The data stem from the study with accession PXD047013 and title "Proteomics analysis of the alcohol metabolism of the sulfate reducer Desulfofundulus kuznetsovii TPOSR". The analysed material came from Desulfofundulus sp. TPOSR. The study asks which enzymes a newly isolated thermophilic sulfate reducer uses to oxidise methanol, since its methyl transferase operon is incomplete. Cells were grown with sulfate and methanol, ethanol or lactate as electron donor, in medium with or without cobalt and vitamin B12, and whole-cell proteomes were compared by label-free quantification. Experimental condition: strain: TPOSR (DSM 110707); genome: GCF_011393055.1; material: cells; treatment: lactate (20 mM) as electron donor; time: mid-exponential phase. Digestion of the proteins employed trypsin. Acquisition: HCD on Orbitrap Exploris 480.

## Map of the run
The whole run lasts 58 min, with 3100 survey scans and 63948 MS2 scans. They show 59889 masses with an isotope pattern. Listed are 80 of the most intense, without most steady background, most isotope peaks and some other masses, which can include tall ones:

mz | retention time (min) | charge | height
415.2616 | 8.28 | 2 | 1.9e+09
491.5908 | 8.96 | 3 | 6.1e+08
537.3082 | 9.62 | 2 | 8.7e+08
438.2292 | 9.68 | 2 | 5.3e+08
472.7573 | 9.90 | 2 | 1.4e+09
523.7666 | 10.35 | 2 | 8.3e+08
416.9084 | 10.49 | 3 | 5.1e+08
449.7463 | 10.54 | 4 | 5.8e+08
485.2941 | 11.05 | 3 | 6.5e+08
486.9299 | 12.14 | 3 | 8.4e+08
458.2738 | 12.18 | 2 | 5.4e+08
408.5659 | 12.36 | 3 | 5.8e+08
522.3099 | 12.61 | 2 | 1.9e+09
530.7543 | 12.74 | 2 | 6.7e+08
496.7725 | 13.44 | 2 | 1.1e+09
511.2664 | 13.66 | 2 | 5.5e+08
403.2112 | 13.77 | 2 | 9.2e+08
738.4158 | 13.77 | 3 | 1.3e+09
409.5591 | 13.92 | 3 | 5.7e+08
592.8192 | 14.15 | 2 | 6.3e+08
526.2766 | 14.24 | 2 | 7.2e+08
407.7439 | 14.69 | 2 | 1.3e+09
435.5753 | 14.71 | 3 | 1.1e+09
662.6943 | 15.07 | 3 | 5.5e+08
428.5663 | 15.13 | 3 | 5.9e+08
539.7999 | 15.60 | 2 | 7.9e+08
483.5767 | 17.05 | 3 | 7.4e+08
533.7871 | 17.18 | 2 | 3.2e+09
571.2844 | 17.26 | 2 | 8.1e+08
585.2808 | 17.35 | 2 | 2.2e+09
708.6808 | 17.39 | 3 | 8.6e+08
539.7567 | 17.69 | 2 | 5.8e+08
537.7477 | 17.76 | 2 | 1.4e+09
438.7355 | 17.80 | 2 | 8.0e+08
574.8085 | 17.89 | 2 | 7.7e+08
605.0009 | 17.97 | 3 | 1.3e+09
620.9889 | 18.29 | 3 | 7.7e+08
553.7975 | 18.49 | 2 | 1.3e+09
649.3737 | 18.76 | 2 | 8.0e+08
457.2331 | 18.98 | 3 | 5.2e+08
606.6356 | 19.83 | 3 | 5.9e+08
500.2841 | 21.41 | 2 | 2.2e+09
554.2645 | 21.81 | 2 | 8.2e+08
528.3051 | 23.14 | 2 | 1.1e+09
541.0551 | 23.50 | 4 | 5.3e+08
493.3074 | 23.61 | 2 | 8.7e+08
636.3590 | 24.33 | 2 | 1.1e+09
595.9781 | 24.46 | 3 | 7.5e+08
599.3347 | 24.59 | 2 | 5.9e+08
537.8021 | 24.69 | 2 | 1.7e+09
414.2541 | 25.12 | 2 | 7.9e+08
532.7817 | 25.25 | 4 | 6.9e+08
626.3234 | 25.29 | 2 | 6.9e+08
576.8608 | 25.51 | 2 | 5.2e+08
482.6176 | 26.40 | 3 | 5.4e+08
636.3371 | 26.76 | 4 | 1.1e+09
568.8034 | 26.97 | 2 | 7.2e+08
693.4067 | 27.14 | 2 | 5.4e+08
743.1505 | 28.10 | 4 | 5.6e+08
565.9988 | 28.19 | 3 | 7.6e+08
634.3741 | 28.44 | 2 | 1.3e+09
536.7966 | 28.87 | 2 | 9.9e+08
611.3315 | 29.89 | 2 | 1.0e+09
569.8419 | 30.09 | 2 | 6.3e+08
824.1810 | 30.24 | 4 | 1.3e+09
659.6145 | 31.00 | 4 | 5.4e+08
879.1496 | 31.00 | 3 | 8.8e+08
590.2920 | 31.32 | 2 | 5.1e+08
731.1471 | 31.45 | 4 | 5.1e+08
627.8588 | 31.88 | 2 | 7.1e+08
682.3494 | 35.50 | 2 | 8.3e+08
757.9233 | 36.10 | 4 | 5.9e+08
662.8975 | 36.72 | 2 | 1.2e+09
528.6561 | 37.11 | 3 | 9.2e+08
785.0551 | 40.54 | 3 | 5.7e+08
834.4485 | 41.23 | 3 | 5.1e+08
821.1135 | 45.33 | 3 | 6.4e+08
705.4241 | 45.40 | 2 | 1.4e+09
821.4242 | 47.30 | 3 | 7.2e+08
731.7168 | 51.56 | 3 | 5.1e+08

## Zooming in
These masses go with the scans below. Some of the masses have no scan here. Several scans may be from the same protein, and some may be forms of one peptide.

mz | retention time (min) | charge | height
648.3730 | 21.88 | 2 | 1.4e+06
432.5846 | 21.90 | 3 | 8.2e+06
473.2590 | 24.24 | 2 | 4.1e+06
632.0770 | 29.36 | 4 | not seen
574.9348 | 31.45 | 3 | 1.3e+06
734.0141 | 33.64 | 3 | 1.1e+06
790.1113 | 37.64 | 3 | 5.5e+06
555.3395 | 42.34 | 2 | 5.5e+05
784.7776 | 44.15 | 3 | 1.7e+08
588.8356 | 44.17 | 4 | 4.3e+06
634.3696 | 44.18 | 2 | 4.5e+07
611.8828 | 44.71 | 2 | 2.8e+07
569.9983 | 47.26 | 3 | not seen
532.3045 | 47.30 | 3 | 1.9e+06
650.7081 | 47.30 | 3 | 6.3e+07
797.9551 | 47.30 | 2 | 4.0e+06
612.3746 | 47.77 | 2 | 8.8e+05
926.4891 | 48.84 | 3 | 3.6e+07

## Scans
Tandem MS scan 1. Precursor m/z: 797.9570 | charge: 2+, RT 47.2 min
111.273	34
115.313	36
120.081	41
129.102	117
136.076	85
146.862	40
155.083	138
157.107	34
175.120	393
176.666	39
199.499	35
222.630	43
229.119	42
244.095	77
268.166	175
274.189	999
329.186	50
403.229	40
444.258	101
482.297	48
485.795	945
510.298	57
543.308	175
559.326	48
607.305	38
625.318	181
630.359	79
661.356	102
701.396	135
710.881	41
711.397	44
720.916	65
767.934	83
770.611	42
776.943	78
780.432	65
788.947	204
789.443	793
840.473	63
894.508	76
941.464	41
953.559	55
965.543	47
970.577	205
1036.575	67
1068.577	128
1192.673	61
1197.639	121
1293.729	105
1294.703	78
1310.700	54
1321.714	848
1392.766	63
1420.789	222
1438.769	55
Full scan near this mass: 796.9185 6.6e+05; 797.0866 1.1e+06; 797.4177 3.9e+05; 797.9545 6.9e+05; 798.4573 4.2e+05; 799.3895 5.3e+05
Rank 1: PGLLEDLRAAGVEVR
Confidence: 99%
Protein: Gamma-glutamyl phosphate reductase (proA, A0A1M6FHS5, Desulfofundulus thermosubterraneus)
Annotation: 175.12 (y(1)) | 274.19 (y(2)) | 403.23 (y(3)) | 559.33 (y(5)) | 630.36 (y(6)) | 701.40 (y(7)) | 970.58 (y(9)) | 485.80 (y(9) 2+) | 543.31 (y(10) 2+) | 720.92 (y(13) 2+) | 155.08 (b(2)) | 268.17 (b(3)) | 510.30 (b(5)) | 625.32 (b(6)) | 894.51 (b(8)) | 965.54 (b(9)) | 1036.58 (b(10)) | 1192.67 (b(12)) | 1321.71 (b(13)) | 661.36 (b(13) 2+) | 1420.79 (b(14)) | 157.11 (y(1)-H2O) | 840.47 (y(8)-NH3) | 953.56 (y(9)-NH3) | 1068.58 (y(10)-NH3) | 1197.64 (y(11)-NH3) | 1310.70 (y(12)-NH3) | 607.31 (b(6)-H2O) | 482.30 (a(5)) | 788.95 (precursor-H2O 2+) | 789.44 (precursor-NH3 2+) | 229.12 (internal-DL)

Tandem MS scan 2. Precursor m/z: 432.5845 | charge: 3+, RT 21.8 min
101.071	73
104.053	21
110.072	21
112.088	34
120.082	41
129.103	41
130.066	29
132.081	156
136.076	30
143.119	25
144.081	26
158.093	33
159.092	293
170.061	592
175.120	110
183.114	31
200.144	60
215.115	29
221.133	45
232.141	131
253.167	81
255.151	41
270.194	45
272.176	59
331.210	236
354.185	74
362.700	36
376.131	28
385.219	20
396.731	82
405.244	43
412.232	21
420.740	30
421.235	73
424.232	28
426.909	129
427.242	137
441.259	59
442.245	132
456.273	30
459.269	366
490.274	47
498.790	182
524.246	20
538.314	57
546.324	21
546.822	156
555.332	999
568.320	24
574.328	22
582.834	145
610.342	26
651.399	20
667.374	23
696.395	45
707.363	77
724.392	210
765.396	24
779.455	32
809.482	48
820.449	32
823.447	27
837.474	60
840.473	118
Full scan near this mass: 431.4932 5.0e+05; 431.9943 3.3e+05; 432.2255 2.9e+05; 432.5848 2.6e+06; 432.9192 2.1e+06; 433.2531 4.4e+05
Rank 1: WLRPNGLQVGR
Confidence: 99%
Protein: Gamma-glutamyl phosphate reductase (proA, A0A1M6FHS5, Desulfofundulus thermosubterraneus)
Annotation: 175.12 (y(1)) | 232.14 (y(2)) | 331.21 (y(3)) | 459.27 (y(4)) | 840.47 (y(8)) | 420.74 (y(8) 2+) | 498.79 (y(9) 2+) | 555.33 (y(10) 2+) | 456.27 (b(3)) | 667.37 (b(5)) | 724.39 (b(6)) | 362.70 (b(6) 2+) | 837.47 (b(7)) | 158.09 (y(1)-NH3) | 215.12 (y(2)-NH3) | 441.26 (y(4)-H2O) | 442.25 (y(4)-NH3) | 823.45 (y(8)-NH3) | 490.27 (y(9)-NH3 2+) | 546.82 (y(10)-NH3 2+) | 707.36 (b(6)-NH3) | 354.19 (b(6)-NH3 2+) | 820.45 (b(7)-NH3) | 272.18 (a(2)) | 696.40 (a(6)) | 809.48 (a(7)) | 426.91 (precursor-NH3 3+) | 270.19 (internal-LR) | 101.07 (immonium Q) | 112.09 (immonium R-NH3) | 159.09 (immonium W) | 427.24 (precursor-NH3 3+ M+1)

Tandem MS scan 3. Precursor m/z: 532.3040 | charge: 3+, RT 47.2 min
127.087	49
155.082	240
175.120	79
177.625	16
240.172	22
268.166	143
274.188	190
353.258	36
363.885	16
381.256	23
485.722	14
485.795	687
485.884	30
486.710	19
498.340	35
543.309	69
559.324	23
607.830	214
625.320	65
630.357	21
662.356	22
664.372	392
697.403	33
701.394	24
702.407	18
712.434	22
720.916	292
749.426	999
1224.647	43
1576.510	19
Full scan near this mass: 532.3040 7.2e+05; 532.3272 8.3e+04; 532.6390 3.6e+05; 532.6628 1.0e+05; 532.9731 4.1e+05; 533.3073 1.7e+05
The same neutral mass as scan 1, in a different charge state and at about the same time. Recurring here: that scan's y(1), y(2), y(5), y(6), y(7), y(9) 2+, y(10) 2+ and y(13) 2+.
Rank 1: PGLLEDLRAAGVEVR
Confidence: 99%
Protein: Gamma-glutamyl phosphate reductase (proA, A0A1M6FHS5, Desulfofundulus thermosubterraneus)
Annotation: 175.12 (y(1)) | 274.19 (y(2)) | 559.32 (y(5)) | 630.36 (y(6)) | 701.39 (y(7)) | 485.80 (y(9) 2+) | 543.31 (y(10) 2+) | 607.83 (y(11) 2+) | 664.37 (y(12) 2+) | 720.92 (y(13) 2+) | 749.43 (y(14) 2+) | 155.08 (b(2)) | 268.17 (b(3)) | 381.26 (b(4)) | 625.32 (b(6)) | 127.09 (a(2)) | 240.17 (a(3)) | 353.26 (a(4))

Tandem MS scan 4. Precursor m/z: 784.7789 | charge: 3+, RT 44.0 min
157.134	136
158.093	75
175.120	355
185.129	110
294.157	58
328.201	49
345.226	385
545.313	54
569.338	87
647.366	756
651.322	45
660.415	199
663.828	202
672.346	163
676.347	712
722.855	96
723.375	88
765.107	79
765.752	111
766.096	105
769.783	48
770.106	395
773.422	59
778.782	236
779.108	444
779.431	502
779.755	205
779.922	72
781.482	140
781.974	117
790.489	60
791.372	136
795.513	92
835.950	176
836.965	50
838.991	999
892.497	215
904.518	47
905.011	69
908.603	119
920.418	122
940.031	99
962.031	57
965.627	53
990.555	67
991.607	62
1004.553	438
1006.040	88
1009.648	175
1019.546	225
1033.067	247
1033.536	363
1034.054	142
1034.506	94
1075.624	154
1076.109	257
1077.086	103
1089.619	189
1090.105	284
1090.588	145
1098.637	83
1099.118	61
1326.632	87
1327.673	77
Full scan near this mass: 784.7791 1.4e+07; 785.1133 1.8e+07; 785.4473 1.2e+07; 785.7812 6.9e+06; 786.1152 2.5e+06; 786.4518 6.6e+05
Rank 1: ALIDRLLLTPGRIEDMAEGLR
Confidence: 99%
Protein: Gamma-glutamyl phosphate reductase (proA, A0A1M6FHS5, Desulfofundulus thermosubterraneus)
Annotation: 175.12 (y(1)) | 345.23 (y(3)) | 545.31 (y(5)) | 676.35 (y(6)) | 791.37 (y(7)) | 920.42 (y(8)) | 672.35 (y(12) 2+) | 722.86 (y(13) 2+) | 835.95 (y(15) 2+) | 892.50 (y(16) 2+) | 185.13 (b(2)) | 569.34 (b(5)) | 795.51 (b(7)) | 908.60 (b(8)) | 1009.65 (b(9)) | 660.42 (b(12) 2+) | 781.48 (b(14) 2+) | 838.99 (b(15) 2+) | 904.52 (b(16) 2+) | 940.03 (b(17) 2+) | 1004.55 (b(18) 2+) | 1033.07 (b(19) 2+) | 1089.62 (b(20) 2+) | 158.09 (y(1)-NH3) | 328.20 (y(3)-NH3) | 1326.63 (y(12)-NH3) | 663.83 (y(12)-NH3 2+) | 962.03 (y(17)-NH3 2+) | 1019.55 (y(18)-NH3 2+) | 157.13 (a(2)) | 778.78 (precursor-H2O 3+) | 779.11 (precursor-NH3 3+) | 905.01 (b(16) 2+ M+1)

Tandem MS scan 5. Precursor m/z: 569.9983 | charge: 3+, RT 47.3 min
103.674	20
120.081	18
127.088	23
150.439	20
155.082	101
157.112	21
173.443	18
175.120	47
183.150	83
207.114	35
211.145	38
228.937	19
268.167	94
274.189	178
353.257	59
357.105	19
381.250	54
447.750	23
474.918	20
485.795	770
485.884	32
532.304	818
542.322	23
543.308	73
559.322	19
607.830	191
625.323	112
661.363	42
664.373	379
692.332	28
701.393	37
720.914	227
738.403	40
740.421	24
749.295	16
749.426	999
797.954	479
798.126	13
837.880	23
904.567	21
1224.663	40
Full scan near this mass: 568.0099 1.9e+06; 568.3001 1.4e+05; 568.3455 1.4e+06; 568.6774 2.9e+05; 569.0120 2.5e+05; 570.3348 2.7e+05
Against scan 1, this peptide measures about 113.07 Da heavier. Shared peaks include scan 1's y(1), y(2), y(5), y(7), y(9) 2+, y(10) 2+ and y(13) 2+. Shifted by that mass: that scan's b(3) to 381.25 (b(4) here), b(6) to 738.40 (b(7) here).
Rank 1: LPGLLEDLRAAGVEVR
Confidence: 99%
Protein: Gamma-glutamyl phosphate reductase (proA, A0A1M6FHS5, Desulfofundulus thermosubterraneus)
Annotation: 175.12 (y(1)) | 274.19 (y(2)) | 559.32 (y(5)) | 701.39 (y(7)) | 485.80 (y(9) 2+) | 543.31 (y(10) 2+) | 607.83 (y(11) 2+) | 664.37 (y(12) 2+) | 720.91 (y(13) 2+) | 749.43 (y(14) 2+) | 797.95 (y(15) 2+) | 532.30 (y(15) 3+) | 211.15 (b(2)) | 268.17 (b(3)) | 381.25 (b(4)) | 738.40 (b(7)) | 740.42 (y(14)-H2O 2+) | 183.15 (a(2)) | 353.26 (a(4)) | 127.09 (internal-PG-CO) | 155.08 (internal-PG) | 625.32 (internal-PGLLED)

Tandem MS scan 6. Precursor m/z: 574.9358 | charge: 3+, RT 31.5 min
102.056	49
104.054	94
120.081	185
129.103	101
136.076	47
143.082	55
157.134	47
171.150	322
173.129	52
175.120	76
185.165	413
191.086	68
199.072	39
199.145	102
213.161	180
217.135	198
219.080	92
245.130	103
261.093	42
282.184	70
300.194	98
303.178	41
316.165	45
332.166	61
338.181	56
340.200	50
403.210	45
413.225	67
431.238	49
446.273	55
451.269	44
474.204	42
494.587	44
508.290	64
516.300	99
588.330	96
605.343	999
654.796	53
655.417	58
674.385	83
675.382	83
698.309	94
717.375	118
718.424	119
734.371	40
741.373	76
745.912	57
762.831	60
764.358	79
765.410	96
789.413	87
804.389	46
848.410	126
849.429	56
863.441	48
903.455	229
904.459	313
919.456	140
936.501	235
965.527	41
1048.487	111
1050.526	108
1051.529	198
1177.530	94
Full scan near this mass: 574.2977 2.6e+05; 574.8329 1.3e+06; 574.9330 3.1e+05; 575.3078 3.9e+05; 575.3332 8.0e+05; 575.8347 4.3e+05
Rank 1: VVESMEEAMEHIYR
Confidence: 99%
Protein: Gamma-glutamyl phosphate reductase (proA, A0A1M6FHS5, Desulfofundulus thermosubterraneus)
Annotation: 175.12 (y(1)) | 338.18 (y(2)) | 451.27 (y(3)) | 588.33 (y(4)) | 717.38 (y(5)) | 848.41 (y(6)) | 919.46 (y(7)) | 1048.49 (y(8)) | 1177.53 (y(9)) | 654.80 (y(10) 2+) | 698.31 (y(11) 2+) | 762.83 (y(12) 2+) | 199.15 (b(2)) | 171.15 (a(2)) | 300.19 (a(3)) | 102.06 (immonium E) | 104.05 (immonium M) | 136.08 (immonium Y)

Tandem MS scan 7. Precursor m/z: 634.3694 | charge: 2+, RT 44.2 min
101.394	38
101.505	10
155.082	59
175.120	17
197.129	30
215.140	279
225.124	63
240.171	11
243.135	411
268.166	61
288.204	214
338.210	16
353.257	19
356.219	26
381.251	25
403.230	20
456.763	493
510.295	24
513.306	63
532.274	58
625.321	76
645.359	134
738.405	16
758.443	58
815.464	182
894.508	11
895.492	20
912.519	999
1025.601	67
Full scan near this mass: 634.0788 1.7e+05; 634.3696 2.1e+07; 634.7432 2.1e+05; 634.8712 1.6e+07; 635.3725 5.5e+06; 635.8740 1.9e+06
Rank 1: ELLPGLLEDLR
Confidence: 99%
Protein: Gamma-glutamyl phosphate reductase (proA, A0A1M6FHS5, Desulfofundulus thermosubterraneus)
Annotation: 175.12 (y(1)) | 288.20 (y(2)) | 403.23 (y(3)) | 532.27 (y(4)) | 645.36 (y(5)) | 758.44 (y(6)) | 815.46 (y(7)) | 912.52 (y(8)) | 456.76 (y(8) 2+) | 1025.60 (y(9)) | 513.31 (y(9) 2+) | 243.14 (b(2)) | 356.22 (b(3)) | 510.30 (b(5)) | 894.51 (y(8)-H2O) | 895.49 (y(8)-NH3) | 225.12 (b(2)-H2O) | 338.21 (b(3)-H2O) | 215.14 (a(2)) | 155.08 (internal-PG) | 268.17 (internal-LPG) | 381.25 (internal-LLPG) | 625.32 (internal-PGLLED)

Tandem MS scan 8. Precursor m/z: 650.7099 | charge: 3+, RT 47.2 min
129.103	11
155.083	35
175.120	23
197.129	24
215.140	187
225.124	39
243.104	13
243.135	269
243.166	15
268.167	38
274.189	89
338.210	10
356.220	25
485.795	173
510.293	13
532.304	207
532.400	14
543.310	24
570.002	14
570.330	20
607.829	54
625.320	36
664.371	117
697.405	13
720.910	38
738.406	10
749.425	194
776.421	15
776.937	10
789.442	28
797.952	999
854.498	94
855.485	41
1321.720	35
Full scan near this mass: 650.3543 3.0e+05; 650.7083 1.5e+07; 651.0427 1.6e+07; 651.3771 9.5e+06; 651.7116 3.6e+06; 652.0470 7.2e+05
Compared with scan 5, this peptide measures about 242.13 Da heavier. Shared peaks include scan 5's y(9) 2+, y(10) 2+, y(11) 2+, y(12) 2+, y(13) 2+, y(14) 2+, y(15) 2+ and y(15) 3+. Moved by the same mass: scan 5's b(3) to 510.29 (b(5) here).
Rank 1: ELLPGLLEDLRAAGVEVR
Confidence: 99%
Protein: Gamma-glutamyl phosphate reductase (proA, A0A1M6FHS5, Desulfofundulus thermosubterraneus)
Annotation: 175.12 (y(1)) | 274.19 (y(2)) | 485.80 (y(9) 2+) | 543.31 (y(10) 2+) | 607.83 (y(11) 2+) | 664.37 (y(12) 2+) | 720.91 (y(13) 2+) | 749.43 (y(14) 2+) | 797.95 (y(15) 2+) | 532.30 (y(15) 3+) | 854.50 (y(16) 2+) | 570.00 (y(16) 3+) | 243.14 (b(2)) | 356.22 (b(3)) | 510.29 (b(5)) | 789.44 (y(15)-NH3 2+) | 225.12 (b(2)-H2O) | 338.21 (b(3)-H2O) | 215.14 (a(2)) | 155.08 (internal-PG) | 268.17 (internal-LPG) | 625.32 (internal-PGLLED)

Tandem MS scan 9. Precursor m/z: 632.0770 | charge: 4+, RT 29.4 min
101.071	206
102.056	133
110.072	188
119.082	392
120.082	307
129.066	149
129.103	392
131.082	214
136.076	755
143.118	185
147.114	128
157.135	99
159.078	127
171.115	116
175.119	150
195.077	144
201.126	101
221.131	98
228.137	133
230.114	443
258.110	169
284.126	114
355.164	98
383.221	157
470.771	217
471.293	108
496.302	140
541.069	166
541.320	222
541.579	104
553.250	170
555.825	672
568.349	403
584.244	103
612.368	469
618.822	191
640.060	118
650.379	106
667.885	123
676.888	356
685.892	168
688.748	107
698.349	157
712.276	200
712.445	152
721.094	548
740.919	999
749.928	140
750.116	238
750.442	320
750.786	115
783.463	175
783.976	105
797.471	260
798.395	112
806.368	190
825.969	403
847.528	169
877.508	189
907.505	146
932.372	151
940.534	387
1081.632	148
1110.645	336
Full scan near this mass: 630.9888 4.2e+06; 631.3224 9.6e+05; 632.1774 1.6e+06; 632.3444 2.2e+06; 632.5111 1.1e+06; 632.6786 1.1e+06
Rank 1: FTDGYQYGLGAEIGISTQKLHAR
Confidence: 99%
Protein: Gamma-glutamyl phosphate reductase (proA, A0A1M6FHS5, Desulfofundulus thermosubterraneus)
Annotation: 175.12 (y(1)) | 383.22 (y(3)) | 496.30 (y(4)) | 940.53 (y(8)) | 470.77 (y(8) 2+) | 1110.65 (y(10)) | 555.83 (y(10) 2+) | 612.37 (y(11) 2+) | 676.89 (y(12) 2+) | 740.92 (y(14) 2+) | 797.47 (y(15) 2+) | 825.97 (y(16) 2+) | 907.51 (y(17) 2+) | 584.24 (b(5)) | 932.37 (b(8)) | 667.89 (y(12)-H2O 2+) | 221.13 (a(2)) | 129.07 (internal-GA) | 143.12 (internal-GL-CO) | 171.12 (internal-GL) | 201.13 (internal-IS) | 228.14 (internal-GLG) | 230.11 (internal-TQ) | 258.11 (internal-GAE) | 471.29 (internal-TQKL) | 101.07 (immonium Q) | 102.06 (immonium E) | 110.07 (immonium H) | 120.08 (immonium F) | 136.08 (immonium Y)

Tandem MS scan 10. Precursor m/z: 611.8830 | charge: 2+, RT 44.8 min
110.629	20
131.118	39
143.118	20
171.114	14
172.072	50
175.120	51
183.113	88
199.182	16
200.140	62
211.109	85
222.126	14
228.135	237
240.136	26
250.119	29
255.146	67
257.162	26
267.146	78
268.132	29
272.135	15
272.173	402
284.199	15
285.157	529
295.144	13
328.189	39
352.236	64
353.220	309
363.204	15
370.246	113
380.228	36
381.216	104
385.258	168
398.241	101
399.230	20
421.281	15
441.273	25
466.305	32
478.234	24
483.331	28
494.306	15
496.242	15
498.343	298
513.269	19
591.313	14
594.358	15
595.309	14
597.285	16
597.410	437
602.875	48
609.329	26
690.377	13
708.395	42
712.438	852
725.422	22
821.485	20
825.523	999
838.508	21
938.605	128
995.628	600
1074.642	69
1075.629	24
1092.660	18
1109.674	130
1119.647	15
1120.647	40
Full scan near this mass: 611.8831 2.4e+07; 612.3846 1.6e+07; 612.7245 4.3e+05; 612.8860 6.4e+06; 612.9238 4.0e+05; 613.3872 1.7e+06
Rank 1: LNGLLDVLIPR
Confidence: 99%
Protein: Gamma-glutamyl phosphate reductase (proA, A0A1M6FHS5, Desulfofundulus thermosubterraneus)
Annotation: 175.12 (y(1)) | 272.17 (y(2)) | 385.26 (y(3)) | 498.34 (y(4)) | 597.41 (y(5)) | 712.44 (y(6)) | 825.52 (y(7)) | 938.61 (y(8)) | 995.63 (y(9)) | 1109.67 (y(10)) | 228.14 (b(2)) | 285.16 (b(3)) | 398.24 (b(4)) | 725.42 (b(7)) | 838.51 (b(8)) | 255.15 (y(2)-NH3) | 211.11 (b(2)-NH3) | 267.15 (b(3)-H2O) | 268.13 (b(3)-NH3) | 380.23 (b(4)-H2O) | 381.22 (b(4)-NH3) | 609.33 (b(6)-NH3) | 708.40 (b(7)-NH3) | 821.49 (b(8)-NH3) | 200.14 (a(2)) | 257.16 (a(3)) | 370.25 (a(4)) | 602.88 (precursor-H2O 2+) | 143.12 (internal-GL-CO) | 171.11 (internal-GL) | 172.07 (internal-NG) | 284.20 (internal-GLL) | 328.19 (internal-LDV) | 441.27 (internal-LLDV)

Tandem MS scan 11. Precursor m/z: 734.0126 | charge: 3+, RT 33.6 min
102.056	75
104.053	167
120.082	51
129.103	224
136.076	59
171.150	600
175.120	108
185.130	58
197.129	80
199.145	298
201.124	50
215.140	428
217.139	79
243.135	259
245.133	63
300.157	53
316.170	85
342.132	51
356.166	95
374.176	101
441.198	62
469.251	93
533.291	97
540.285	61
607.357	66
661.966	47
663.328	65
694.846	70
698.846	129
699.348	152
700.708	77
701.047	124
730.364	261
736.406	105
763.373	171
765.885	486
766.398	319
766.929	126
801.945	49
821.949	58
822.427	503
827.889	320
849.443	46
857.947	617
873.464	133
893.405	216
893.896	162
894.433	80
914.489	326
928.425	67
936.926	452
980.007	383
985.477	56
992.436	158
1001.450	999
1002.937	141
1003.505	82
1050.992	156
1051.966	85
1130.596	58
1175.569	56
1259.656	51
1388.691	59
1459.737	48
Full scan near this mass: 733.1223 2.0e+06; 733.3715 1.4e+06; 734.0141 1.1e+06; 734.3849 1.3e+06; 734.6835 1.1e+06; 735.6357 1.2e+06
Against scan 6, this peptide measures about 477.23 Da heavier. The peaks in common include that scan's b(2) and y(1). Shifted by that mass, divided by the ion's charge: that scan's y(10) 2+ to 893.41 (y(14) 2+ here), y(11) 2+ to 936.93 (y(15) 2+ here), y(12) 2+ to 1001.45 (y(16) 2+ here).
Rank 1: VVESMEEAMEHIYRYGTR
Confidence: 99%
Protein: Gamma-glutamyl phosphate reductase (proA, A0A1M6FHS5, Desulfofundulus thermosubterraneus)
Annotation: 175.12 (y(1)) | 533.29 (y(8) 2+) | 663.33 (y(10) 2+) | 698.85 (y(11) 2+) | 763.37 (y(12) 2+) | 827.89 (y(13) 2+) | 893.41 (y(14) 2+) | 936.93 (y(15) 2+) | 1001.45 (y(16) 2+) | 1050.99 (y(17) 2+) | 199.15 (b(2)) | 992.44 (y(16)-H2O 2+) | 171.15 (a(2)) | 102.06 (immonium E) | 104.05 (immonium M) | 136.08 (immonium Y) | 699.35 (y(11) 2+ M+1)

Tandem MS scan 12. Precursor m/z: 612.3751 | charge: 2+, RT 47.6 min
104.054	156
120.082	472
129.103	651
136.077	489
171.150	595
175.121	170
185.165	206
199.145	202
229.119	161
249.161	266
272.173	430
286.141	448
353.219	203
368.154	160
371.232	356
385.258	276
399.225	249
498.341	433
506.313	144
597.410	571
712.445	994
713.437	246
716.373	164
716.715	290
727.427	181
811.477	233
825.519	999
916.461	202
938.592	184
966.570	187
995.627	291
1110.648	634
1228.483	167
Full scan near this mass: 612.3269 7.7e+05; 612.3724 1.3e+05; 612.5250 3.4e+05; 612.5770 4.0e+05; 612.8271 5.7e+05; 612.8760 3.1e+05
Against scan 10, this peptide measures about 0.98 Da heavier. The peaks in common include that scan's y(1), y(2), y(3), y(4), y(5), y(7) and y(9). Shifted by that mass: scan 10's b(2) to 229.12, b(3) to 286.14, b(4) to 399.23, y(10) to 1110.65.
Rank 1: LN(deam)GLLDVLIPR
Confidence: 99%
Protein: Gamma-glutamyl phosphate reductase (proA, A0A1M6FHS5, Desulfofundulus thermosubterraneus)
Annotation: 175.12 (y(1)) | 272.17 (y(2)) | 385.26 (y(3)) | 498.34 (y(4)) | 597.41 (y(5)) | 825.52 (y(7)) | 995.63 (y(9)) | 1110.65 (y(10)) | 229.12 (b(2)) | 286.14 (b(3)) | 399.23 (b(4)) | 371.23 (a(4))

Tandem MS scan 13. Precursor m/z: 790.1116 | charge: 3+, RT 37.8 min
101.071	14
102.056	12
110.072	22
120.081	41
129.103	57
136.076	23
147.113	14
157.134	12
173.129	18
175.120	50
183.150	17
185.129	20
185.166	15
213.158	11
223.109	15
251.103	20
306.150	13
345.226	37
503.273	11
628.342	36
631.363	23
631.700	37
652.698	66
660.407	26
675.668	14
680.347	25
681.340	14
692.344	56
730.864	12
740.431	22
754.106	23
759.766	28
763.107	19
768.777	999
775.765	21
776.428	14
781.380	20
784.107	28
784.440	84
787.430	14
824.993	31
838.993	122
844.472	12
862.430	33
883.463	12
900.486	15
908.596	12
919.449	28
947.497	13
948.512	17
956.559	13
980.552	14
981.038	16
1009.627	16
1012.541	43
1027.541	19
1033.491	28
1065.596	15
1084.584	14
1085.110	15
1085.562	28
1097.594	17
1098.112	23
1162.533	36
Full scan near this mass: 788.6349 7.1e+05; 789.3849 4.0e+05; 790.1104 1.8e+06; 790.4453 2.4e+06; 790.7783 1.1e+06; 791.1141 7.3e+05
Compared with scan 4, this peptide measures about 16.00 Da heavier. Recurring here: scan 4's b(2), b(8), b(9), b(12) 2+, b(15) 2+, y(1) and y(3). Shifted by that mass, divided by the ion's charge: scan 4's b(18) 2+ to 1012.54, b(20) 2+ to 1097.59, y(6) to 692.34, y(12) 2+ to 680.35, y(13) 2+ to 730.86.
Rank 1: ALIDRLLLTPGRIEDM(ox)AEGLR
Confidence: 90%
Protein: Gamma-glutamyl phosphate reductase (proA, A0A1M6FHS5, Desulfofundulus thermosubterraneus)
Annotation: 175.12 (y(1)) | 345.23 (y(3)) | 692.34 (y(6)) | 680.35 (y(12) 2+) | 730.86 (y(13) 2+) | 900.49 (y(16) 2+) | 185.13 (b(2)) | 908.60 (b(8)) | 1009.63 (b(9)) | 660.41 (b(12) 2+) | 838.99 (b(15) 2+) | 1012.54 (b(18) 2+) | 1097.59 (b(20) 2+) | 628.34 (y(6)-CH4SO) | 1027.54 (y(18)-NH3 2+) | 157.13 (a(2)) | 768.78 (precursor-CH4SO 3+) | 784.11 (precursor-H2O 3+) | 784.44 (precursor-NH3 3+) | 102.06 (immonium E)

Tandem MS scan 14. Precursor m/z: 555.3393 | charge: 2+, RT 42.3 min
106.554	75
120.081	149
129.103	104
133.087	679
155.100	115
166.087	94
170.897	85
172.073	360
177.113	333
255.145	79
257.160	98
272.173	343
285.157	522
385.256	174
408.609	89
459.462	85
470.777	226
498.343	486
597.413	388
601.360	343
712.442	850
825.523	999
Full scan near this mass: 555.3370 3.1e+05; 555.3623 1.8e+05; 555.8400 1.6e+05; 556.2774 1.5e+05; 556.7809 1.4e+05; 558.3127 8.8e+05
Relative to scan 10, the neutral mass is about 113.09 Da lighter. The peaks in common include that scan's y(2), y(3), y(4), y(5), y(6) and y(7). Moved by the same mass: that scan's b(3) to 172.07 (b(2) here), b(4) to 285.16 (b(3) here).
Rank 1: NGLLDVLIPR
Confidence: 99%
Protein: Gamma-glutamyl phosphate reductase (proA, A0A1M6FHS5, Desulfofundulus thermosubterraneus)
Annotation: 272.17 (y(2)) | 385.26 (y(3)) | 498.34 (y(4)) | 597.41 (y(5)) | 712.44 (y(6)) | 825.52 (y(7)) | 172.07 (b(2)) | 285.16 (b(3)) | 255.15 (y(2)-NH3) | 257.16 (a(3))

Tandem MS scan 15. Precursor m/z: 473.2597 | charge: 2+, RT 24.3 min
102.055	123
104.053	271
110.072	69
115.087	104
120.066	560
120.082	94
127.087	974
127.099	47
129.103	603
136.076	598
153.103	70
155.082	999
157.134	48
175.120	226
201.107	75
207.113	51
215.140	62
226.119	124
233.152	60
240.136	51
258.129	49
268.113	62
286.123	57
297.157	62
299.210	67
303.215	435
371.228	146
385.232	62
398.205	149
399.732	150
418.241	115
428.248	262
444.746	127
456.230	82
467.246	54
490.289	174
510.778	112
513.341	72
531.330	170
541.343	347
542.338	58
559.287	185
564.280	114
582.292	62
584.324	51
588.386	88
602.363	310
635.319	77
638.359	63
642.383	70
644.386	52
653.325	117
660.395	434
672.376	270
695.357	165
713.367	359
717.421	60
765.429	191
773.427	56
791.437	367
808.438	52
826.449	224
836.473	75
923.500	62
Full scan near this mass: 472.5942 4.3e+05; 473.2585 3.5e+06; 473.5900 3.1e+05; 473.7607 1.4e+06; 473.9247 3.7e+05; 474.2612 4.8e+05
Rank 1: GPMGLKELT
Confidence: 99%
Protein: Gamma-glutamyl phosphate reductase (proA, A0A1M6FHS5, Desulfofundulus thermosubterraneus)
Annotation: 120.07 (y(1)) | 233.15 (y(2)) | 490.29 (y(4)) | 660.40 (y(6)) | 791.44 (y(7)) | 444.75 (y(8) 2+) | 155.08 (b(2)) | 286.12 (b(3)) | 456.23 (b(5)) | 584.32 (b(6)) | 713.37 (b(7)) | 826.45 (b(8)) | 102.06 (y(1)-H2O) | 215.14 (y(2)-H2O) | 642.38 (y(6)-H2O) | 773.43 (y(7)-H2O) | 268.11 (b(3)-H2O) | 695.36 (b(7)-H2O) | 808.44 (b(8)-H2O) | 127.09 (a(2)) | 258.13 (a(3)) | 299.21 (internal-GLK) | 371.23 (internal-LKE) | 428.25 (internal-GLKE) | 104.05 (immonium M)

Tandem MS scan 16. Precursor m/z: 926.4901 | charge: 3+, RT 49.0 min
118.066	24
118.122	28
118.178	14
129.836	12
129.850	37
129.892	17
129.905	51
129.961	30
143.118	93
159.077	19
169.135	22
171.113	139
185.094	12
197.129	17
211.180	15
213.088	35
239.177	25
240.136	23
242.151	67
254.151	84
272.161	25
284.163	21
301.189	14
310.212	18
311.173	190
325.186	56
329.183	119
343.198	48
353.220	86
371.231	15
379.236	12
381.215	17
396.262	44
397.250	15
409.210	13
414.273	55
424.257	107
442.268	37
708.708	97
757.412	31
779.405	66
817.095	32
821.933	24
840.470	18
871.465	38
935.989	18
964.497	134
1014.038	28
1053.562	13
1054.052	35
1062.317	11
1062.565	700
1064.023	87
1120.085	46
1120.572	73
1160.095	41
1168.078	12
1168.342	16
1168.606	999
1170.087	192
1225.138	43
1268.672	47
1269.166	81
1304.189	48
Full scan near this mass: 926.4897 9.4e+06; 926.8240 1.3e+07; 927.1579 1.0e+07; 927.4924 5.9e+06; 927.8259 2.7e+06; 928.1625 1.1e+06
Rank 1: AVASLPDPVGEVESMWLRPNGLQVGR
Confidence: 99%
Protein: Gamma-glutamyl phosphate reductase (proA, A0A1M6FHS5, Desulfofundulus thermosubterraneus)
Annotation: 840.47 (y(8)) | 757.41 (y(13) 2+) | 821.93 (y(14) 2+) | 871.47 (y(15) 2+) | 935.99 (y(16) 2+) | 964.50 (y(17) 2+) | 1014.04 (y(18) 2+) | 1062.57 (y(19) 2+) | 1120.09 (y(20) 2+) | 1168.61 (y(21) 2+) | 1225.14 (y(22) 2+) | 1268.67 (y(23) 2+) | 1304.19 (y(24) 2+) | 171.11 (b(2)) | 242.15 (b(3)) | 329.18 (b(4)) | 442.27 (b(5)) | 1160.10 (b(22) 2+) | 1053.56 (y(19)-H2O 2+) | 1054.05 (y(19)-NH3 2+) | 311.17 (b(4)-H2O) | 424.26 (b(5)-H2O) | 143.12 (a(2)) | 301.19 (a(4)) | 414.27 (a(5)) | 159.08 (internal-AS) | 169.14 (internal-PV-CO) | 185.09 (internal-PD-CO) | 197.13 (internal-PV) | 213.09 (internal-PD) | 254.15 (internal-PVG) | 272.16 (internal-ASL) | 371.23 (internal-VASL) | 409.21 (internal-PDPV) | 1269.17 (y(23) 2+ M+1)

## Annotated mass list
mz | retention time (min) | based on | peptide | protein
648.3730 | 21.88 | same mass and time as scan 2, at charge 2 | WLRPNGLQVGR | proA
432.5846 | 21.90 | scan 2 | WLRPNGLQVGR | proA
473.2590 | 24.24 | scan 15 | GPMGLKELT | proA
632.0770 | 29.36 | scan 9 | FTDGYQYGLGAEIGISTQKLHAR | proA
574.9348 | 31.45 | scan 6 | VVESMEEAMEHIYR | proA
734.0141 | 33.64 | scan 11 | VVESMEEAMEHIYRYGTR | proA
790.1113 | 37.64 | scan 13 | ALIDRLLLTPGRIEDM(ox)AEGLR | proA
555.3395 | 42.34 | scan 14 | NGLLDVLIPR | proA
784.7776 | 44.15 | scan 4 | ALIDRLLLTPGRIEDMAEGLR | proA
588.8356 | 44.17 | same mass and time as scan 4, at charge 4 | ALIDRLLLTPGRIEDMAEGLR | proA
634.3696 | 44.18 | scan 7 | ELLPGLLEDLR | proA
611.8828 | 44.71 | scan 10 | LNGLLDVLIPR | proA
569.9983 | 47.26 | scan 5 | LPGLLEDLRAAGVEVR | proA
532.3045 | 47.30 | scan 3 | PGLLEDLRAAGVEVR | proA
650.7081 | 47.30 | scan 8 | ELLPGLLEDLRAAGVEVR | proA
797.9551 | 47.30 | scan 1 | PGLLEDLRAAGVEVR | proA
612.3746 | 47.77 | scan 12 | LN(deam)GLLDVLIPR | proA
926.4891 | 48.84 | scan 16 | AVASLPDPVGEVESMWLRPNGLQVGR | proA

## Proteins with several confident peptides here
- Scans 1, 2, 3, 4, 5, 6, 7, 8, 9, 10, 11, 12, 13, 14, 15 and 16: 13 peptides of Gamma-glutamyl phosphate reductase (proA, A0A1M6FHS5, Desulfofundulus thermosubterraneus). These scans cover residues 68-114, 197-207, 275-292, 325-342 and 375-406 of its 420 residues.